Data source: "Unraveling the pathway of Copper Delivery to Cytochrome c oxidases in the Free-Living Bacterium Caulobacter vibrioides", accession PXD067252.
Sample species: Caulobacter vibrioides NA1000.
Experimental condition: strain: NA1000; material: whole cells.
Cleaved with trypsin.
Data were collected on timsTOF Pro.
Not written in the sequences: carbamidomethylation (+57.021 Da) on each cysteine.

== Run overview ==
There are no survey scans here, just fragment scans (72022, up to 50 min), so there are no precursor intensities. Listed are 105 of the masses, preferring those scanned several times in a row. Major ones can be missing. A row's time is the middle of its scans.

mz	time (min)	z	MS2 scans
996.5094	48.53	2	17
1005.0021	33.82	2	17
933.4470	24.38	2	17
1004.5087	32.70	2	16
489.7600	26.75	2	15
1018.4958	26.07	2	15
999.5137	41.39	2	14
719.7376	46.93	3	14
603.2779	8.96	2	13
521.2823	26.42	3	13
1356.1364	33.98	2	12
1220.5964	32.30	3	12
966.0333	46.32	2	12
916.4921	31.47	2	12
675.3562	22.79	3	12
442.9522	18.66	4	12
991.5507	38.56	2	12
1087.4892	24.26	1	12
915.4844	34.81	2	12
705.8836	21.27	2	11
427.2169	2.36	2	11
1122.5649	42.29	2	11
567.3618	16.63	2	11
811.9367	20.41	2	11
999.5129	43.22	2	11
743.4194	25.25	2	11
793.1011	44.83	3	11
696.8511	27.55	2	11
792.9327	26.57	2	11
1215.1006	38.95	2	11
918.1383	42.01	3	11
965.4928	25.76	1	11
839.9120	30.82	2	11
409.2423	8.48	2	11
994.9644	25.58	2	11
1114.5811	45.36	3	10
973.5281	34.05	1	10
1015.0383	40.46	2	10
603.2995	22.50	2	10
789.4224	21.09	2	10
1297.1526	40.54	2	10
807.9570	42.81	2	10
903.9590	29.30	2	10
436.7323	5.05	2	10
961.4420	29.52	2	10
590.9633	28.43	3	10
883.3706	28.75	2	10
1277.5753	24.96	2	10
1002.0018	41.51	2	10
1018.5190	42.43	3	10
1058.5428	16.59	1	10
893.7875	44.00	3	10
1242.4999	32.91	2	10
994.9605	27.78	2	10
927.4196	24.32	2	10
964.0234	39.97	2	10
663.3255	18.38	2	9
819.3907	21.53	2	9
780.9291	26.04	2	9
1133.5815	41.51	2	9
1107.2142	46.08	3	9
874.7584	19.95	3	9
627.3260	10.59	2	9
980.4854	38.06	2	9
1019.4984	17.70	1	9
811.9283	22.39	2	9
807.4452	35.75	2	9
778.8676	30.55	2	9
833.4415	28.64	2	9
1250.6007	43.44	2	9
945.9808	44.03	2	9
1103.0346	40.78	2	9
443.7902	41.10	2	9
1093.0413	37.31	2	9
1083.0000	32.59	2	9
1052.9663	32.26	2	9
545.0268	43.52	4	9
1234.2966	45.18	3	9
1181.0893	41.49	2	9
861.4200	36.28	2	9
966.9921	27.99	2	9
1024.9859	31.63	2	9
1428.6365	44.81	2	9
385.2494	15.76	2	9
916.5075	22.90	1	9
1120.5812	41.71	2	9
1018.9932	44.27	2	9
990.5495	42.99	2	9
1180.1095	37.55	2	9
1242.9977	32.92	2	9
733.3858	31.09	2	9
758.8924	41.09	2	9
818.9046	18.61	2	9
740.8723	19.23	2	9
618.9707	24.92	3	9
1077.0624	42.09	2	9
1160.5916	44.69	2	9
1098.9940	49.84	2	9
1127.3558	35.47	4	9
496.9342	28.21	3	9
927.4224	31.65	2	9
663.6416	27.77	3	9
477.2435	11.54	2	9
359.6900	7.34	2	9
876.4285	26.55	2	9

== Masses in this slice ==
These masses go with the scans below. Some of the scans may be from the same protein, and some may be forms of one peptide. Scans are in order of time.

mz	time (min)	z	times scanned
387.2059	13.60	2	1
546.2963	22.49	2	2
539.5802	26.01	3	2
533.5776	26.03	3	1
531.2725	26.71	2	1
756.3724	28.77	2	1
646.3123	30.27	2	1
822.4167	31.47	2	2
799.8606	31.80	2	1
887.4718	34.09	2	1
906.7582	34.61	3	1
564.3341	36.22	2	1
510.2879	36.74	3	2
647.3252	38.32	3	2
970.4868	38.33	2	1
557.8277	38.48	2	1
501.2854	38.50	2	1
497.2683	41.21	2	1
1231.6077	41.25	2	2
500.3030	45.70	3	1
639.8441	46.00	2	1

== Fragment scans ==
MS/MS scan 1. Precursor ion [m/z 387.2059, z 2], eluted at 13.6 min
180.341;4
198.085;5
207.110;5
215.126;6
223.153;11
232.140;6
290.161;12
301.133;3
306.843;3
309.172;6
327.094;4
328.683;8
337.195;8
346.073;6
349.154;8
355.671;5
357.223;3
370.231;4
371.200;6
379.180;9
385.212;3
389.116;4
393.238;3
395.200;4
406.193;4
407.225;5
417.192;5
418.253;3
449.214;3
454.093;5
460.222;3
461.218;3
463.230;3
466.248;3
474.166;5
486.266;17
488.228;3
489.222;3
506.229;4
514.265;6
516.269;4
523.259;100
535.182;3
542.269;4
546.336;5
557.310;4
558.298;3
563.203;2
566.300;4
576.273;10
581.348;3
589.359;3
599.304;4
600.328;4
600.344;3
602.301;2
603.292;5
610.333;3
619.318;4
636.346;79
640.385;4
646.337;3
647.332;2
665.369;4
Fragment ions:
ion	m/z
a2	223.153
y2	232.140
b3-H2O	290.161
y3	395.200
y4-NH3	449.214
y4	466.248
y5-NH3	506.229
y5	523.259
b5	542.269
b6	599.304
y6-NH3	619.318
y6	636.346
Top candidate: HLGAYGR
Reliability: almost certain
Also possible: n/a
Source protein: Prolyl endopeptidase family (CCNA_03801, A0A0H3CCK4)

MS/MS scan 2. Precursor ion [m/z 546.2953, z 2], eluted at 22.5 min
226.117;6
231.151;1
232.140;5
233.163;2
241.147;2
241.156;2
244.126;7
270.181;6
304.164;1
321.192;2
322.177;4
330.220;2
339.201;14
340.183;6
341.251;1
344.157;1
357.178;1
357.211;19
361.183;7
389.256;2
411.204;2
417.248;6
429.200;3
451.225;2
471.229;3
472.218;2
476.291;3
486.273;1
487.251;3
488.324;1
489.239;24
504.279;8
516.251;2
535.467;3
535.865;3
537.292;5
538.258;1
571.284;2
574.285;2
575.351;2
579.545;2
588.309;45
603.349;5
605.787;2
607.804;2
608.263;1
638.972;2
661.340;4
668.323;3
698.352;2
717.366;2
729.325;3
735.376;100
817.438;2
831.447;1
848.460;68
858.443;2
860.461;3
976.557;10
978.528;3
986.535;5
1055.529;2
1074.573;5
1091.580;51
Fragment ions:
ion	m/z
b2-H2O	226.117
y2	232.140
b2	244.126
b3-H2O	339.201
b3-NH3	340.183
y3-NH3	344.157
int VQE	357.178
b3	357.211
y3	361.183
int KLF	389.256
y4-H2O	471.229
y4-NH3	472.218
b4-H2O	486.273
b4-NH3	487.251
int KLFV	488.324
y4	489.239
b4	504.279
parent-H2O^2+	537.292
y5-NH3	571.284
a5	575.351
y5	588.309
b5	603.349
y6-H2O	717.366
y6	735.376
y7	848.460
b7	860.461
y8	976.557
parent	1091.580
Top candidate: DKLFVQEGR
Reliability: almost certain
Also possible: n/a
Source protein: 3-oxoacyl-(Acyl-carrier-protein) synthase III (CCNA_01509, A0A0H3C9K7)

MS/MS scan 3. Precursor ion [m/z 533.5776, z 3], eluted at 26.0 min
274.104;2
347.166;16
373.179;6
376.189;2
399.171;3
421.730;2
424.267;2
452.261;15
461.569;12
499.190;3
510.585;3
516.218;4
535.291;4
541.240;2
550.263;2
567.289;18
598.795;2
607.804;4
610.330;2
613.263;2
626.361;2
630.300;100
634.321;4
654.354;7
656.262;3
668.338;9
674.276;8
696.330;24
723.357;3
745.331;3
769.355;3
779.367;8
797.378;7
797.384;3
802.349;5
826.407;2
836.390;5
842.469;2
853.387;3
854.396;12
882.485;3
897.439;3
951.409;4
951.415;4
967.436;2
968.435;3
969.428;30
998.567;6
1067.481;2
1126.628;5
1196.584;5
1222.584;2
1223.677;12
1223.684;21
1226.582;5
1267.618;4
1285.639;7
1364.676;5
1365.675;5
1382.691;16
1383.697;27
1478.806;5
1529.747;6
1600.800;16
Fragment ions:
ion	m/z
int TGD	274.104
y3	347.166
a4	424.267
b4	452.261
y4-NH3	516.218
b5-NH3	550.263
b5	567.289
y5	630.300
a6	668.338
b6	696.330
y6	745.331
b7-H2O	779.367
b7	797.378
y7	802.349
a8	826.407
b8-H2O	836.390
b8	854.396
b9-H2O	951.415
b9	969.428
Top candidate: [Glu->pyro-Glu]-EALRDETGDPWDGR
Reliability: more likely than not
Also possible: n/a
Source protein: Quinol cytochrome oxidase polypeptide I (qoxB, A0A0H3C8Y3), if the peptide is right

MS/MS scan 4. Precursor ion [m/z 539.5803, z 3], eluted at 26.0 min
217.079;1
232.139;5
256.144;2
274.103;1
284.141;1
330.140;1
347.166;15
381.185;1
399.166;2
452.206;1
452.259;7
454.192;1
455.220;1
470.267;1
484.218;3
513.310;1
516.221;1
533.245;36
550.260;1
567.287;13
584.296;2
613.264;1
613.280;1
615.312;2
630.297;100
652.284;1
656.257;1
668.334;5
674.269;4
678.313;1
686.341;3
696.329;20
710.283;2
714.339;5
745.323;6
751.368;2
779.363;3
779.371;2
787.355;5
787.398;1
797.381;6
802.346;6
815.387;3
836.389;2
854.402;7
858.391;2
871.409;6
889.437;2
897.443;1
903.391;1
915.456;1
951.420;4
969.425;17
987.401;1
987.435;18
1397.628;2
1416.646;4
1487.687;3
Fragment ions:
ion	m/z
y2	232.139
int PW-CO	256.144
int TGD	274.103
int PW	284.141
y3-NH3	330.140
y3	347.166
int DPW	399.166
b4-H2O	452.259
b4	470.267
y4-NH3	516.221
y4	533.245
b5-H2O	567.287
y5	630.297
y11^2+	652.284
a6	686.341
b6-H2O	696.329
b6	714.339
y6	745.323
b7-H2O	797.381
y7	802.346
b7	815.387
b8-H2O	854.402
y8	903.391
b9-H2O	969.425
b9	987.435
y12	1416.646
y13	1487.687
Top candidate: EALRDETGDPWDGR
Reliability: almost certain
Also possible: n/a
Source protein: Quinol cytochrome oxidase polypeptide I (qoxB, A0A0H3C8Y3)

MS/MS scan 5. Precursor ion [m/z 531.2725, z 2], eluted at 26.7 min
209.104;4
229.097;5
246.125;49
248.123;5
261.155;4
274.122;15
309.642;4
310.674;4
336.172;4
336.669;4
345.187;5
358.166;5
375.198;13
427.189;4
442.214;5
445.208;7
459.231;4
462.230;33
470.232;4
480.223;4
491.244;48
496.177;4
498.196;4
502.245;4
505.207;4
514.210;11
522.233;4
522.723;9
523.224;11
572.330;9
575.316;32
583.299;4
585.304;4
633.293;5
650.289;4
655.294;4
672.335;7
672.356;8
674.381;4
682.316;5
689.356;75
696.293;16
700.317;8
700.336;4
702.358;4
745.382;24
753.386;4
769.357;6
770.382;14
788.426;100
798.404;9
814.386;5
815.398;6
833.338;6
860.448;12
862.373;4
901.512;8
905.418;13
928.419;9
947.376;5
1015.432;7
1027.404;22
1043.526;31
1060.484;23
Fragment ions:
ion	m/z
a2	246.125
y3	261.155
b2	274.122
y7-H2O^2+	336.172
y7-NH3^2+	336.669
y7^2+	345.187
y4	375.198
y5-NH3	445.208
y5	462.230
y6	575.316
b5-NH3	583.299
y7-NH3	672.335
y7	689.356
y8	788.426
y9	901.512
Top candidate: CLVNLSNGGK
Reliability: almost certain
Also possible: n/a
Source protein: Prolyl endopeptidase family (CCNA_03801, A0A0H3CCK4)

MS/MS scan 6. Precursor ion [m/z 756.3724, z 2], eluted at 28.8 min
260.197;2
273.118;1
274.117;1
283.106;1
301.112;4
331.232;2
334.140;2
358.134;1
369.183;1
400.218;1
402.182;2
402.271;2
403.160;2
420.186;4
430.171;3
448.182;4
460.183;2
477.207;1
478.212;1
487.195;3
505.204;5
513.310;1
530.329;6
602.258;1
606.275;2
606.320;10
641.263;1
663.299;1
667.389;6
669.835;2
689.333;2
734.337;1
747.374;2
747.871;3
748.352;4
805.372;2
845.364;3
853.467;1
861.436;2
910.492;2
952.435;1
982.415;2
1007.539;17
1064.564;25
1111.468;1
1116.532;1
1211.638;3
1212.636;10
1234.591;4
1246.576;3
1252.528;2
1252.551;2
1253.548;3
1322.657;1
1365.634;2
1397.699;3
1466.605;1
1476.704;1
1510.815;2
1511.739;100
Fragment ions:
ion	m/z
y2	260.197
a4	273.118
b4-H2O	283.106
b4	301.112
y3	331.232
int GEF	334.140
y4	402.271
a5	420.186
b5-H2O	430.171
b5	448.182
a6	477.207
b6-H2O	487.195
b6	505.204
y5-NH3	513.310
y5	530.329
b7	602.258
int PGWHQ	606.275
y11^2+	606.320
b8-H2O	641.263
y6	667.389
parent-H2O^2+	747.374
parent-H2O^2+ isotope	747.871
b9	845.364
y7	853.467
y8	910.492
b10	982.415
y9	1007.539
y10	1064.564
y11	1211.638
b13	1252.551
b13 isotope	1253.548
y12-H2O	1322.657
b14	1365.634
y13	1397.699
parent	1511.739
Top candidate: GGGEFGPGWHQAALK
Reliability: almost certain
Also possible: n/a
Source protein: Prolyl endopeptidase family (CCNA_03801, A0A0H3CCK4)

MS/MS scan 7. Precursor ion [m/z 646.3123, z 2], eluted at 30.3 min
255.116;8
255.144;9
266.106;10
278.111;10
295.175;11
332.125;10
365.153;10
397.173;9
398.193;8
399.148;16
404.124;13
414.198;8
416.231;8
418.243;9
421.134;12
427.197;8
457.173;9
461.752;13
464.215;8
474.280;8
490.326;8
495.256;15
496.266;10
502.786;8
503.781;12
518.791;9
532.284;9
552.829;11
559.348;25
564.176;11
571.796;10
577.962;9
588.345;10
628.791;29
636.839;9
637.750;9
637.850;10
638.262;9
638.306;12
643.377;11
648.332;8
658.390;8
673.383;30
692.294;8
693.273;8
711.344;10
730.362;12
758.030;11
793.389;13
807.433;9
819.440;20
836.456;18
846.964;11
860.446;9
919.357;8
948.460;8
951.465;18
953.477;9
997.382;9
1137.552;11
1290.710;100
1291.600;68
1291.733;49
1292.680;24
Fragment ions:
ion	m/z
y5	559.348
y6	673.383
y7-NH3	819.440
y7	836.456
b9	919.357
y8	951.465
y10	1137.552
Top candidate: GPGEDYNADLLK
Reliability: highly likely
Also possible: n/a
Source protein: mannan endo-1,4-beta-mannosidase (CA606_11550, A0A290MZ63)

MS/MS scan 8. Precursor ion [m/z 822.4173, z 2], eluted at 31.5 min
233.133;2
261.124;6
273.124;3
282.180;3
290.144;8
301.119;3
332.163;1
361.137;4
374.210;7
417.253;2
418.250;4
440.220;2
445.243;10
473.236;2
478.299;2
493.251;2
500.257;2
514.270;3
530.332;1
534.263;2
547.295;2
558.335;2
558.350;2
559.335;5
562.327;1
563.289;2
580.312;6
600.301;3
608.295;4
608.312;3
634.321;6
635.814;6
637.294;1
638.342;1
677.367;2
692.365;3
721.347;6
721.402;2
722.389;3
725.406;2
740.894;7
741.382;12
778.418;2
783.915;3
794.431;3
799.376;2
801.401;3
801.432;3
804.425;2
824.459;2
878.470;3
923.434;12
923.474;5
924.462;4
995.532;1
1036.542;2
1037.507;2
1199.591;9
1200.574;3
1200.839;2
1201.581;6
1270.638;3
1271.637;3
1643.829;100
Fragment ions:
ion	m/z
a2	233.133
b2	261.124
y2-NH3	273.124
int PLA	282.180
y2	290.144
b3	374.210
a4	417.253
b4	445.243
a5	580.312
y10^2+	600.301
b5	608.312
y5	634.321
y11^2+	635.814
y12^2+	692.365
y6	721.347
b6	721.402
y13^2+	740.894
b7-H2O	804.425
y8	923.434
b8	923.474
y9	1036.542
y10	1199.591
y11	1270.638
y11 isotope	1271.637
parent	1643.829
Top candidate: YPLAYITTSTKDDR
Reliability: almost certain
Also possible: n/a
Source protein: Prolyl endopeptidase family (CCNA_03801, A0A0H3CCK4)

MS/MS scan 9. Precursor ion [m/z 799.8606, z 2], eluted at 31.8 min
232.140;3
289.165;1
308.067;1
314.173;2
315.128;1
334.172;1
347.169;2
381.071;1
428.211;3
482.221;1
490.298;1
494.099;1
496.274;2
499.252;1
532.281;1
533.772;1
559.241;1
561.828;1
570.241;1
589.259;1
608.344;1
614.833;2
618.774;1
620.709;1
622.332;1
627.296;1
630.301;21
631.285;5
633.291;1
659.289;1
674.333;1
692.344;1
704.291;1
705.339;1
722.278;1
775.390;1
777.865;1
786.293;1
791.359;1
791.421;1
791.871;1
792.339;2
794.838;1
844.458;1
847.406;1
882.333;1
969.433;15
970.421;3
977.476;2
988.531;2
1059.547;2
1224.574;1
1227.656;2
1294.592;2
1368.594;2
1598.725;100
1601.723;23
Fragment ions:
ion	m/z
y2	232.140
b3	314.173
y3	347.169
y5	630.301
b13-NH3^2+	704.291
parent-NH3^2+	791.359
b9	969.433
parent	1598.725
Top candidate: EALRDET[Dehydrated]GDPWDGR
Reliability: less likely
Also possible: EALRD[Dehydrated]ETGDPWDGR - less likely; EALRDETGD[Dehydrated]PWDGR - less likely; EALRDE[Dehydrated]TGDPWDGR - less likely
Source protein: Quinol cytochrome oxidase polypeptide I (qoxB, A0A0H3C8Y3), if the peptide is right

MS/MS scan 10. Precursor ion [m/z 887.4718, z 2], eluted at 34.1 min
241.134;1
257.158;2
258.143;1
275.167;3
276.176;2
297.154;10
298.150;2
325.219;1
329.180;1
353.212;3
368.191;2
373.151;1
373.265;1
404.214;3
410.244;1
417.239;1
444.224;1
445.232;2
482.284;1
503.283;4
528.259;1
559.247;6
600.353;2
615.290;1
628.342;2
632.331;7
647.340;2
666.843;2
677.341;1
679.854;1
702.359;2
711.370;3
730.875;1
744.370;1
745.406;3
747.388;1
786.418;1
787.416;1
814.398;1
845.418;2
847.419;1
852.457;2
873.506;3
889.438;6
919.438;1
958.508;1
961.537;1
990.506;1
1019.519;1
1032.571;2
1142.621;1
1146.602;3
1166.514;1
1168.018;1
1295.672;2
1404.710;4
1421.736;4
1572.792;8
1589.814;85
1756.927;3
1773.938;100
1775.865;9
Fragment ions:
ion	m/z
y2-NH3	258.143
y2	275.167
int PAQ	297.154
b4	353.212
y3	404.214
int PAQF	444.224
y4	503.283
int PAQFD	559.247
a6	600.353
y5-NH3	615.290
b6	628.342
y5	632.331
y11^2+	647.340
y12-H2O^2+	702.359
y12^2+	711.370
y6	745.406
y14-H2O^2+	786.418
b8	814.398
y7	873.506
b11	1142.621
y10	1146.602
y12-NH3	1404.710
y12	1421.736
y14-NH3	1572.792
y14	1589.814
parent	1773.938
Top candidate: ALPAQFDASKLEVEQK
Reliability: almost certain
Also possible: n/a
Source protein: Prolyl endopeptidase family (CCNA_03801, A0A0H3CCK4)

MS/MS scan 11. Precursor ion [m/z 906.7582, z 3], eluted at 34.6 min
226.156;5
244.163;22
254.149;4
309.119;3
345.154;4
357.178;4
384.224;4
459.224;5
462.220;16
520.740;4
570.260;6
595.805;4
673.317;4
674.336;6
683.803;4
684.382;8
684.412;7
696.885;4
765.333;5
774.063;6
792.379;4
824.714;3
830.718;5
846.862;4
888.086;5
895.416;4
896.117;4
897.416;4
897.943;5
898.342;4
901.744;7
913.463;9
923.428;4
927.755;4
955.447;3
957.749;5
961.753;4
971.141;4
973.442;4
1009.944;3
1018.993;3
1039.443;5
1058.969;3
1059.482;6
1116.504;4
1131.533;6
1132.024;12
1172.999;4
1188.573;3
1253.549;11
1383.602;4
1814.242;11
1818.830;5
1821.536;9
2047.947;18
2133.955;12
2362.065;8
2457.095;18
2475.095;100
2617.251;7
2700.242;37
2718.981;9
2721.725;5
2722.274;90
Fragment ions:
ion	m/z
y2-H2O	226.156
y2	244.163
y10^2+	462.220
y12^2+	570.260
b6	684.382
y15^2+	765.333
y22^3+	792.379
y23^3+	830.718
y16^2+	846.862
b8	913.463
y10	923.428
b17^2+	955.447
y20-NH3^2+	1058.969
b19^2+	1059.482
b20^2+	1116.504
y21^2+	1131.533
y21^2+ isotope	1132.024
y13	1253.549
y20	2133.955
b23-H2O	2457.095
b23	2475.095
Top candidate: LDDLKVDNLYFENTDGGHANGADPK
Reliability: almost certain
Also possible: n/a
Source protein: Prolyl endopeptidase family (CCNA_03801, A0A0H3CCK4)

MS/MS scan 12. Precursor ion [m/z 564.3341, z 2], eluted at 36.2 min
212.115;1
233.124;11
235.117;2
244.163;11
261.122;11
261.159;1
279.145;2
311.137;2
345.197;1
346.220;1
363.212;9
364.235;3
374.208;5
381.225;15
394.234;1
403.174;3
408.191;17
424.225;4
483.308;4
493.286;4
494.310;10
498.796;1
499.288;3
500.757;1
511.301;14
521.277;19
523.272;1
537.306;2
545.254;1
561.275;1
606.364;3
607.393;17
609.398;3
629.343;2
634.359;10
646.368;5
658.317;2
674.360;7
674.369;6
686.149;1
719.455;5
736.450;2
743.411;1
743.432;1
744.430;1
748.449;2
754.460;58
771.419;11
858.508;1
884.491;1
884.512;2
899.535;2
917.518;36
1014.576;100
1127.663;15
Fragment ions:
ion	m/z
int HP	235.117
y2	244.163
int PY	261.122
int FL	261.159
int YF	311.137
y3-H2O	363.212
int LIH	364.235
b3	374.208
y3	381.225
int PYF	408.191
int YFL	424.225
y4	494.310
int FLIH	511.301
b4	521.277
int YFLI	537.306
a5	606.364
y5	607.393
b5	634.359
y6	754.460
int PYFLIH	771.419
b7	884.512
y7	917.518
y8	1014.576
parent	1127.663
Top candidate: IPYFLIHPK
Reliability: almost certain
Also possible: n/a
Source protein: Prolyl endopeptidase family (CCNA_03801, A0A0H3CCK4)

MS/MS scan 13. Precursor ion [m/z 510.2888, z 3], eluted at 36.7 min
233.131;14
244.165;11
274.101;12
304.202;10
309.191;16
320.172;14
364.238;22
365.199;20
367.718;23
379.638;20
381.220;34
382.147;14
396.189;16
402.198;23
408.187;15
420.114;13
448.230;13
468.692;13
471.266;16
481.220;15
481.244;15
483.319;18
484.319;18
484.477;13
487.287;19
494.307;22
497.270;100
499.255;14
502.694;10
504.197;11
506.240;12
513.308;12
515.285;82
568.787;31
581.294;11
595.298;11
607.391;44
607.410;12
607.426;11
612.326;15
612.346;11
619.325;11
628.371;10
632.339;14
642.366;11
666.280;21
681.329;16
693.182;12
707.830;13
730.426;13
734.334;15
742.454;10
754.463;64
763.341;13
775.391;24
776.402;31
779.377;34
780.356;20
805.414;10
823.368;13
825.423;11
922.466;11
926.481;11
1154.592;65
Relative to scan 12, the neutral mass is about 401.19 Da heavier. The peaks in common include scan 12's y2, y3, y4, y5 and y6. Moved by the same mass: that scan's b3 to 775.391 (b7 here), b4 to 922.466 (b8 here).
Fragment ions:
ion	m/z
y2	244.165
b3	274.101
y5^2+	304.202
y3	381.220
b4	402.198
a5	487.287
y4	494.307
b5-H2O	497.270
b5	515.285
b6-NH3	595.298
y5	607.391
b6	612.326
y10^2+	628.371
y6	754.463
b7	775.391
b8	922.466
Top candidate: DGTKIPYFLIHPK
Reliability: almost certain
Also possible: n/a
Source protein: Prolyl endopeptidase family (CCNA_03801, A0A0H3CCK4)

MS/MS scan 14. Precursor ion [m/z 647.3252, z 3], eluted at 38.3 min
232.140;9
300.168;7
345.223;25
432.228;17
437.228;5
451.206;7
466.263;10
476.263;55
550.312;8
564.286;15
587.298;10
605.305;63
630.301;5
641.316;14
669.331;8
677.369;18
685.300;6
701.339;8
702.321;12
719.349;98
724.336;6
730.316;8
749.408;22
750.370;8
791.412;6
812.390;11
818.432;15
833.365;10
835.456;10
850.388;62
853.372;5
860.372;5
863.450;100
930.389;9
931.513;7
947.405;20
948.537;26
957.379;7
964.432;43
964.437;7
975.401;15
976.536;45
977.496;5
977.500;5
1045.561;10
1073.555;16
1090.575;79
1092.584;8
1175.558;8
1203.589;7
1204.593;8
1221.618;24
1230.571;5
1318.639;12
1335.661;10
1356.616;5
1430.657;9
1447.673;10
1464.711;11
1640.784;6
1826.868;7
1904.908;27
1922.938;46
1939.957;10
Fragment ions:
ion	m/z
y2	232.140
b2	300.168
y3	345.223
b7^2+	432.228
int WLH	437.228
int HQAN	451.206
y4	476.263
b4	550.312
y5-H2O	587.298
y5	605.305
parent-H2O^3+	641.316
y6-H2O	701.339
y6-NH3	702.321
y6	719.349
b12-NH3^2+	724.336
b6	749.408
y14-NH3^2+	812.390
y7-NH3	833.365
a7	835.456
y7	850.388
b7	863.450
y8-NH3	947.405
a8	948.537
y8	964.432
b8	976.536
b9-NH3	1073.555
b9	1090.575
b10-NH3	1204.593
b10	1221.618
b11-NH3	1318.639
b11	1335.661
b12-NH3	1447.673
b12	1464.711
y14	1640.784
y15	1826.868
parent	1939.957
Top candidate: LWLHQANINMNEMIGR
Reliability: almost certain
Also possible: n/a
Source protein: 3-oxoacyl-(Acyl-carrier-protein) synthase III (CCNA_01509, A0A0H3C9K7)

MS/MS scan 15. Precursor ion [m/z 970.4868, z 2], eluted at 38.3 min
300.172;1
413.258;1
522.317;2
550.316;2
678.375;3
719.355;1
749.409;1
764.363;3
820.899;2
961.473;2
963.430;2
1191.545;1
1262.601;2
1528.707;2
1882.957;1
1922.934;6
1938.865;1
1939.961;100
Same neutral mass as scan 14, in a different charge state and at about the same time. Recurring here: scan 14's b2, b4, b6 and y6.
Fragment ions:
ion	m/z
b2	300.172
b3	413.258
a4	522.317
b4	550.316
b5	678.375
y6	719.355
b6	749.409
y13^2+	764.363
y14^2+	820.899
parent-H2O^2+	961.473
y11	1262.601
parent	1939.961
Top candidate: LWLHQANINMNEMIGR
Reliability: highly likely
Also possible: n/a
Source protein: 3-oxoacyl-(Acyl-carrier-protein) synthase III (CCNA_01509, A0A0H3C9K7)

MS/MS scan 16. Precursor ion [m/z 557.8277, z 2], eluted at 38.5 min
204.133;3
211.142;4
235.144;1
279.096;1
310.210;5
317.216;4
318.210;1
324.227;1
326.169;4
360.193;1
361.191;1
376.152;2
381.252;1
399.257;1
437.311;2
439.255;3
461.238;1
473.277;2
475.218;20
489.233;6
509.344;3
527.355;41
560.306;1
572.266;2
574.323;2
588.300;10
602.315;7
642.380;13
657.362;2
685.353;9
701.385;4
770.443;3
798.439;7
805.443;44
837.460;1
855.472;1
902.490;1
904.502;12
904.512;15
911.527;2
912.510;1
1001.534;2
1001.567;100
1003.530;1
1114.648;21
Fragment ions:
ion	m/z
y2	204.133
b2	211.142
int YD	279.096
b3	310.210
y3	317.216
int PLI	324.227
int DPL	326.169
int PVY	360.193
int YDP	376.152
int DPLI	439.255
b4	473.277
int PVYD	475.218
int YDPL	489.233
y5	527.355
a5	560.306
int PVYDP	572.266
b5	588.300
y6	642.380
a6	657.362
b6	685.353
a7	770.443
b7	798.439
y7	805.443
y8	904.512
b8	911.527
y9	1001.567
parent	1114.648
Top candidate: LPVYDPLIGK
Reliability: almost certain
Also possible: n/a
Source protein: Prolyl endopeptidase family (CCNA_03801, A0A0H3CCK4)

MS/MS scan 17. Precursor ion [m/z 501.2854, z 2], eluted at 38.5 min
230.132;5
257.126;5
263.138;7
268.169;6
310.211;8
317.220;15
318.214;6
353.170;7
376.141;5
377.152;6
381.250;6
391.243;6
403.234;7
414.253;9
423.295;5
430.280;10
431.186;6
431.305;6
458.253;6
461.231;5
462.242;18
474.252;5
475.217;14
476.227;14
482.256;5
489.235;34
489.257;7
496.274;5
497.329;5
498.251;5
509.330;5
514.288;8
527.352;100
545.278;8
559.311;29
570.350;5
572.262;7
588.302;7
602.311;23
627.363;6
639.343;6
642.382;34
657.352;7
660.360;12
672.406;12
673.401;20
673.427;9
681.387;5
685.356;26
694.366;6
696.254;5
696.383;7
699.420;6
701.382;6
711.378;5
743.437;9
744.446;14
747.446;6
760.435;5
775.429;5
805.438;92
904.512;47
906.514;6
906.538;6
Compared with scan 16, this peptide measures about 113.08 Da lighter. The peaks in common include scan 16's y3, y5, y6, y7 and y8. Shifted by that mass: that scan's b5 to 475.217 (b4 here), b6 to 572.262 (b5 here), b7 to 685.356 (b6 here).
Fragment ions:
ion	m/z
int VY	263.138
y3	317.220
int PLIG	381.250
y7^2+	403.234
b4	475.217
int YDPL	489.235
y5	527.352
b5	572.262
y6	642.382
b6	685.356
y7	805.438
y8	904.512
Top candidate: PVYDPLIGK
Reliability: almost certain
Also possible: n/a
Source protein: Prolyl endopeptidase family (CCNA_03801, A0A0H3CCK4)

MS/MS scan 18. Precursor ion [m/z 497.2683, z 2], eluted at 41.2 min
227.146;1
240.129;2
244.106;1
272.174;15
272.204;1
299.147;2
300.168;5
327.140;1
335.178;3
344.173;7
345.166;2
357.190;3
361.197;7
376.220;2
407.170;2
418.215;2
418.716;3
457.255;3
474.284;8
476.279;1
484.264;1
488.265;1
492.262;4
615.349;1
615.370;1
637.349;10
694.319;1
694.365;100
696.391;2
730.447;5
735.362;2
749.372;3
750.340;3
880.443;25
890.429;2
Fragment ions:
ion	m/z
int WG	244.106
a2	272.174
b2	300.168
y2-NH3	344.173
b3	357.190
y2	361.197
int WGY	407.170
y3-NH3	457.255
y3	474.284
parent-H2O^2+	488.265
y4	637.349
y5	694.365
y6	880.443
Top candidate: LWGYLWR
Reliability: almost certain
Also possible: n/a
Source protein: Quinol cytochrome oxidase polypeptide I (qoxB, A0A0H3C8Y3)

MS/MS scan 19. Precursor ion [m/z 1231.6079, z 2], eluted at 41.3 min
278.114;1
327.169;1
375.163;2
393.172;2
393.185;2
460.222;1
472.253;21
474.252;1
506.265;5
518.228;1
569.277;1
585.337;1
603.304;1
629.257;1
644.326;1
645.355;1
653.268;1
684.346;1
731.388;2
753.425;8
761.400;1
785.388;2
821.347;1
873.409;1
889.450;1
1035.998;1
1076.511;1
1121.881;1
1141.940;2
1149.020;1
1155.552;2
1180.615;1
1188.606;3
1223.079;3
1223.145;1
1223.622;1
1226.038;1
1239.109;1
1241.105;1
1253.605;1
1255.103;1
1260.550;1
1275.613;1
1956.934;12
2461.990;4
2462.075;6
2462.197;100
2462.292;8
Fragment ions:
ion	m/z
b3-H2O	375.163
b3	393.172
y4	472.253
b4	506.265
y5	585.337
b5	603.304
y7	753.425
b8-NH3	785.388
b9	889.450
b11	1188.606
parent-NH3^2+	1223.079
y19	1956.934
parent	2462.197
Top candidate: YTQLPAGASWIGEYGDPAIPAER
Reliability: highly likely
Also possible: n/a
Source protein: Prolyl endopeptidase family (CCNA_03801, A0A0H3CCK4)

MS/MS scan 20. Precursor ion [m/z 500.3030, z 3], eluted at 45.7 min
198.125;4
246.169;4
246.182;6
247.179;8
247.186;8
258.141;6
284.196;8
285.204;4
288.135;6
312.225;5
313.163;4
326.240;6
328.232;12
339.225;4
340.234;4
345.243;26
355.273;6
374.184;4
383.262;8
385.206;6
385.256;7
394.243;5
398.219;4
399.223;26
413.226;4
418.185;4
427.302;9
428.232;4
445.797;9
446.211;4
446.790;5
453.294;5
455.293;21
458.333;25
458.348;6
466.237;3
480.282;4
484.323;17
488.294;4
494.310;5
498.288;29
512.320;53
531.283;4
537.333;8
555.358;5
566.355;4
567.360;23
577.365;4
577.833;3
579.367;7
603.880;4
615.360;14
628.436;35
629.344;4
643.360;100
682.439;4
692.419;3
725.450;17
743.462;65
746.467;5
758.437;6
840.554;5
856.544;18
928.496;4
Fragment ions:
ion	m/z
y2	246.182
int GLL	284.196
int VGM	288.135
int LVV	312.225
y3	345.243
int GLLV	383.262
int LDGL	399.223
a5	427.302
b5	455.293
y4	458.333
a6	484.323
parent-H2O^3+	494.310
b6	512.320
b12^2+	577.833
a7	615.360
y6	628.436
b7	643.360
y7-H2O	725.450
y7	743.462
y8	856.544
b10	928.496
Top candidate: KGGIVGMLDGLLVVK
Reliability: almost certain
Also possible: n/a
Source protein: Prolyl endopeptidase family (CCNA_03801, A0A0H3CCK4)

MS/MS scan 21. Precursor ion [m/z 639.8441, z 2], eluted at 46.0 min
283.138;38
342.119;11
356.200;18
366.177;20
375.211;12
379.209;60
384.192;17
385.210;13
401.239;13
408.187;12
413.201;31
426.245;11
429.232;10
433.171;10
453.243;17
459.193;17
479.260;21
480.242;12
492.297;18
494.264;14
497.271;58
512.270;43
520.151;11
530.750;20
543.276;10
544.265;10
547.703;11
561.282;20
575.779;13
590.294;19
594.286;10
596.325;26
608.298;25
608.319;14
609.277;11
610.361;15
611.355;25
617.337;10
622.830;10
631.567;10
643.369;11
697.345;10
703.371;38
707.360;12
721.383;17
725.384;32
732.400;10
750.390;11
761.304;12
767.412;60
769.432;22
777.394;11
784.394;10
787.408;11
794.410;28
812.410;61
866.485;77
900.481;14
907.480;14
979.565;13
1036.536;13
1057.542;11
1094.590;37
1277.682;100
Fragment ions:
ion	m/z
y3	379.209
a4	385.210
b4	413.201
y4	492.297
b5-H2O	494.264
b5	512.270
y10^2+	596.325
y6-NH3	750.390
y6	767.412
b7	787.408
y7	866.485
b8	900.481
y8	979.565
y9	1094.590
Top candidate: SPDLVQFIFGR
Reliability: almost certain
Also possible: n/a
Source protein: Quinol cytochrome oxidase polypeptide I (qoxB, A0A0H3C8Y3)

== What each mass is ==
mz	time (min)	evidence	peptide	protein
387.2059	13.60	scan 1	HLGAYGR	Prolyl endopeptidase family (A0A0H3CCK4)
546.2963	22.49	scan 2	DKLFVQEGR	3-oxoacyl-(Acyl-carrier-protein) synthase III (A0A0H3C9K7)
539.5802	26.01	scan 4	EALRDETGDPWDGR	qoxB
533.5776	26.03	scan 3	[Glu->pyro-Glu]-EALRDETGDPWDGR (uncertain)	qoxB, if the peptide is right
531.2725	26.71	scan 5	CLVNLSNGGK	Prolyl endopeptidase family (A0A0H3CCK4)
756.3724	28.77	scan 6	GGGEFGPGWHQAALK	Prolyl endopeptidase family (A0A0H3CCK4)
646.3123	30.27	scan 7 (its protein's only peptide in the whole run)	GPGEDYNADLLK	mannan endo-1,4-beta-mannosidase (A0A290MZ63) (rests on one peptide)
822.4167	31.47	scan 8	YPLAYITTSTKDDR	Prolyl endopeptidase family (A0A0H3CCK4)
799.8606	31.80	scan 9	EALRDET[Dehydrated]GDPWDGR (only a guess)	qoxB, if the peptide is right
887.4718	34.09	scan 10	ALPAQFDASKLEVEQK	Prolyl endopeptidase family (A0A0H3CCK4)
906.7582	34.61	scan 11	LDDLKVDNLYFENTDGGHANGADPK	Prolyl endopeptidase family (A0A0H3CCK4)
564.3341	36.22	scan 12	IPYFLIHPK	Prolyl endopeptidase family (A0A0H3CCK4)
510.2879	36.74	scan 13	DGTKIPYFLIHPK	Prolyl endopeptidase family (A0A0H3CCK4)
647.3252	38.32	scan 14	LWLHQANINMNEMIGR	3-oxoacyl-(Acyl-carrier-protein) synthase III (A0A0H3C9K7)
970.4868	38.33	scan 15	LWLHQANINMNEMIGR	3-oxoacyl-(Acyl-carrier-protein) synthase III (A0A0H3C9K7)
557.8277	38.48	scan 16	LPVYDPLIGK	Prolyl endopeptidase family (A0A0H3CCK4)
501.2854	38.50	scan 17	PVYDPLIGK	Prolyl endopeptidase family (A0A0H3CCK4)
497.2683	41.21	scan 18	LWGYLWR	qoxB
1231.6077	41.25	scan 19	YTQLPAGASWIGEYGDPAIPAER	Prolyl endopeptidase family (A0A0H3CCK4)
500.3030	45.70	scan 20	KGGIVGMLDGLLVVK	Prolyl endopeptidase family (A0A0H3CCK4)
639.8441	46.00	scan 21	SPDLVQFIFGR	qoxB

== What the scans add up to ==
- Scans 1, 5, 6, 8, 10, 11, 12, 13, 16, 17, 19 and 20: 12 peptides of Prolyl endopeptidase family (CCNA_03801, A0A0H3CCK4). These scans cover residues 194-203, 331-345, 482-497, 503-515, 538-547, 563-577, 604-610, 643-665, 683-696 and 709-733 of its 753 residues.
- Scans 2, 14 and 15: 2 peptides of 3-oxoacyl-(Acyl-carrier-protein) synthase III (CCNA_01509, A0A0H3C9K7). These scans cover residues 254-262 and 293-308 of its 371 residues.
- Scans 4, 18 and 21: 3 peptides of Quinol cytochrome oxidase polypeptide I (qoxB, A0A0H3C8Y3). These scans cover residues 2-12, 48-54 and 532-545 of its 665 residues. Scans 3 and 9 may belong here too.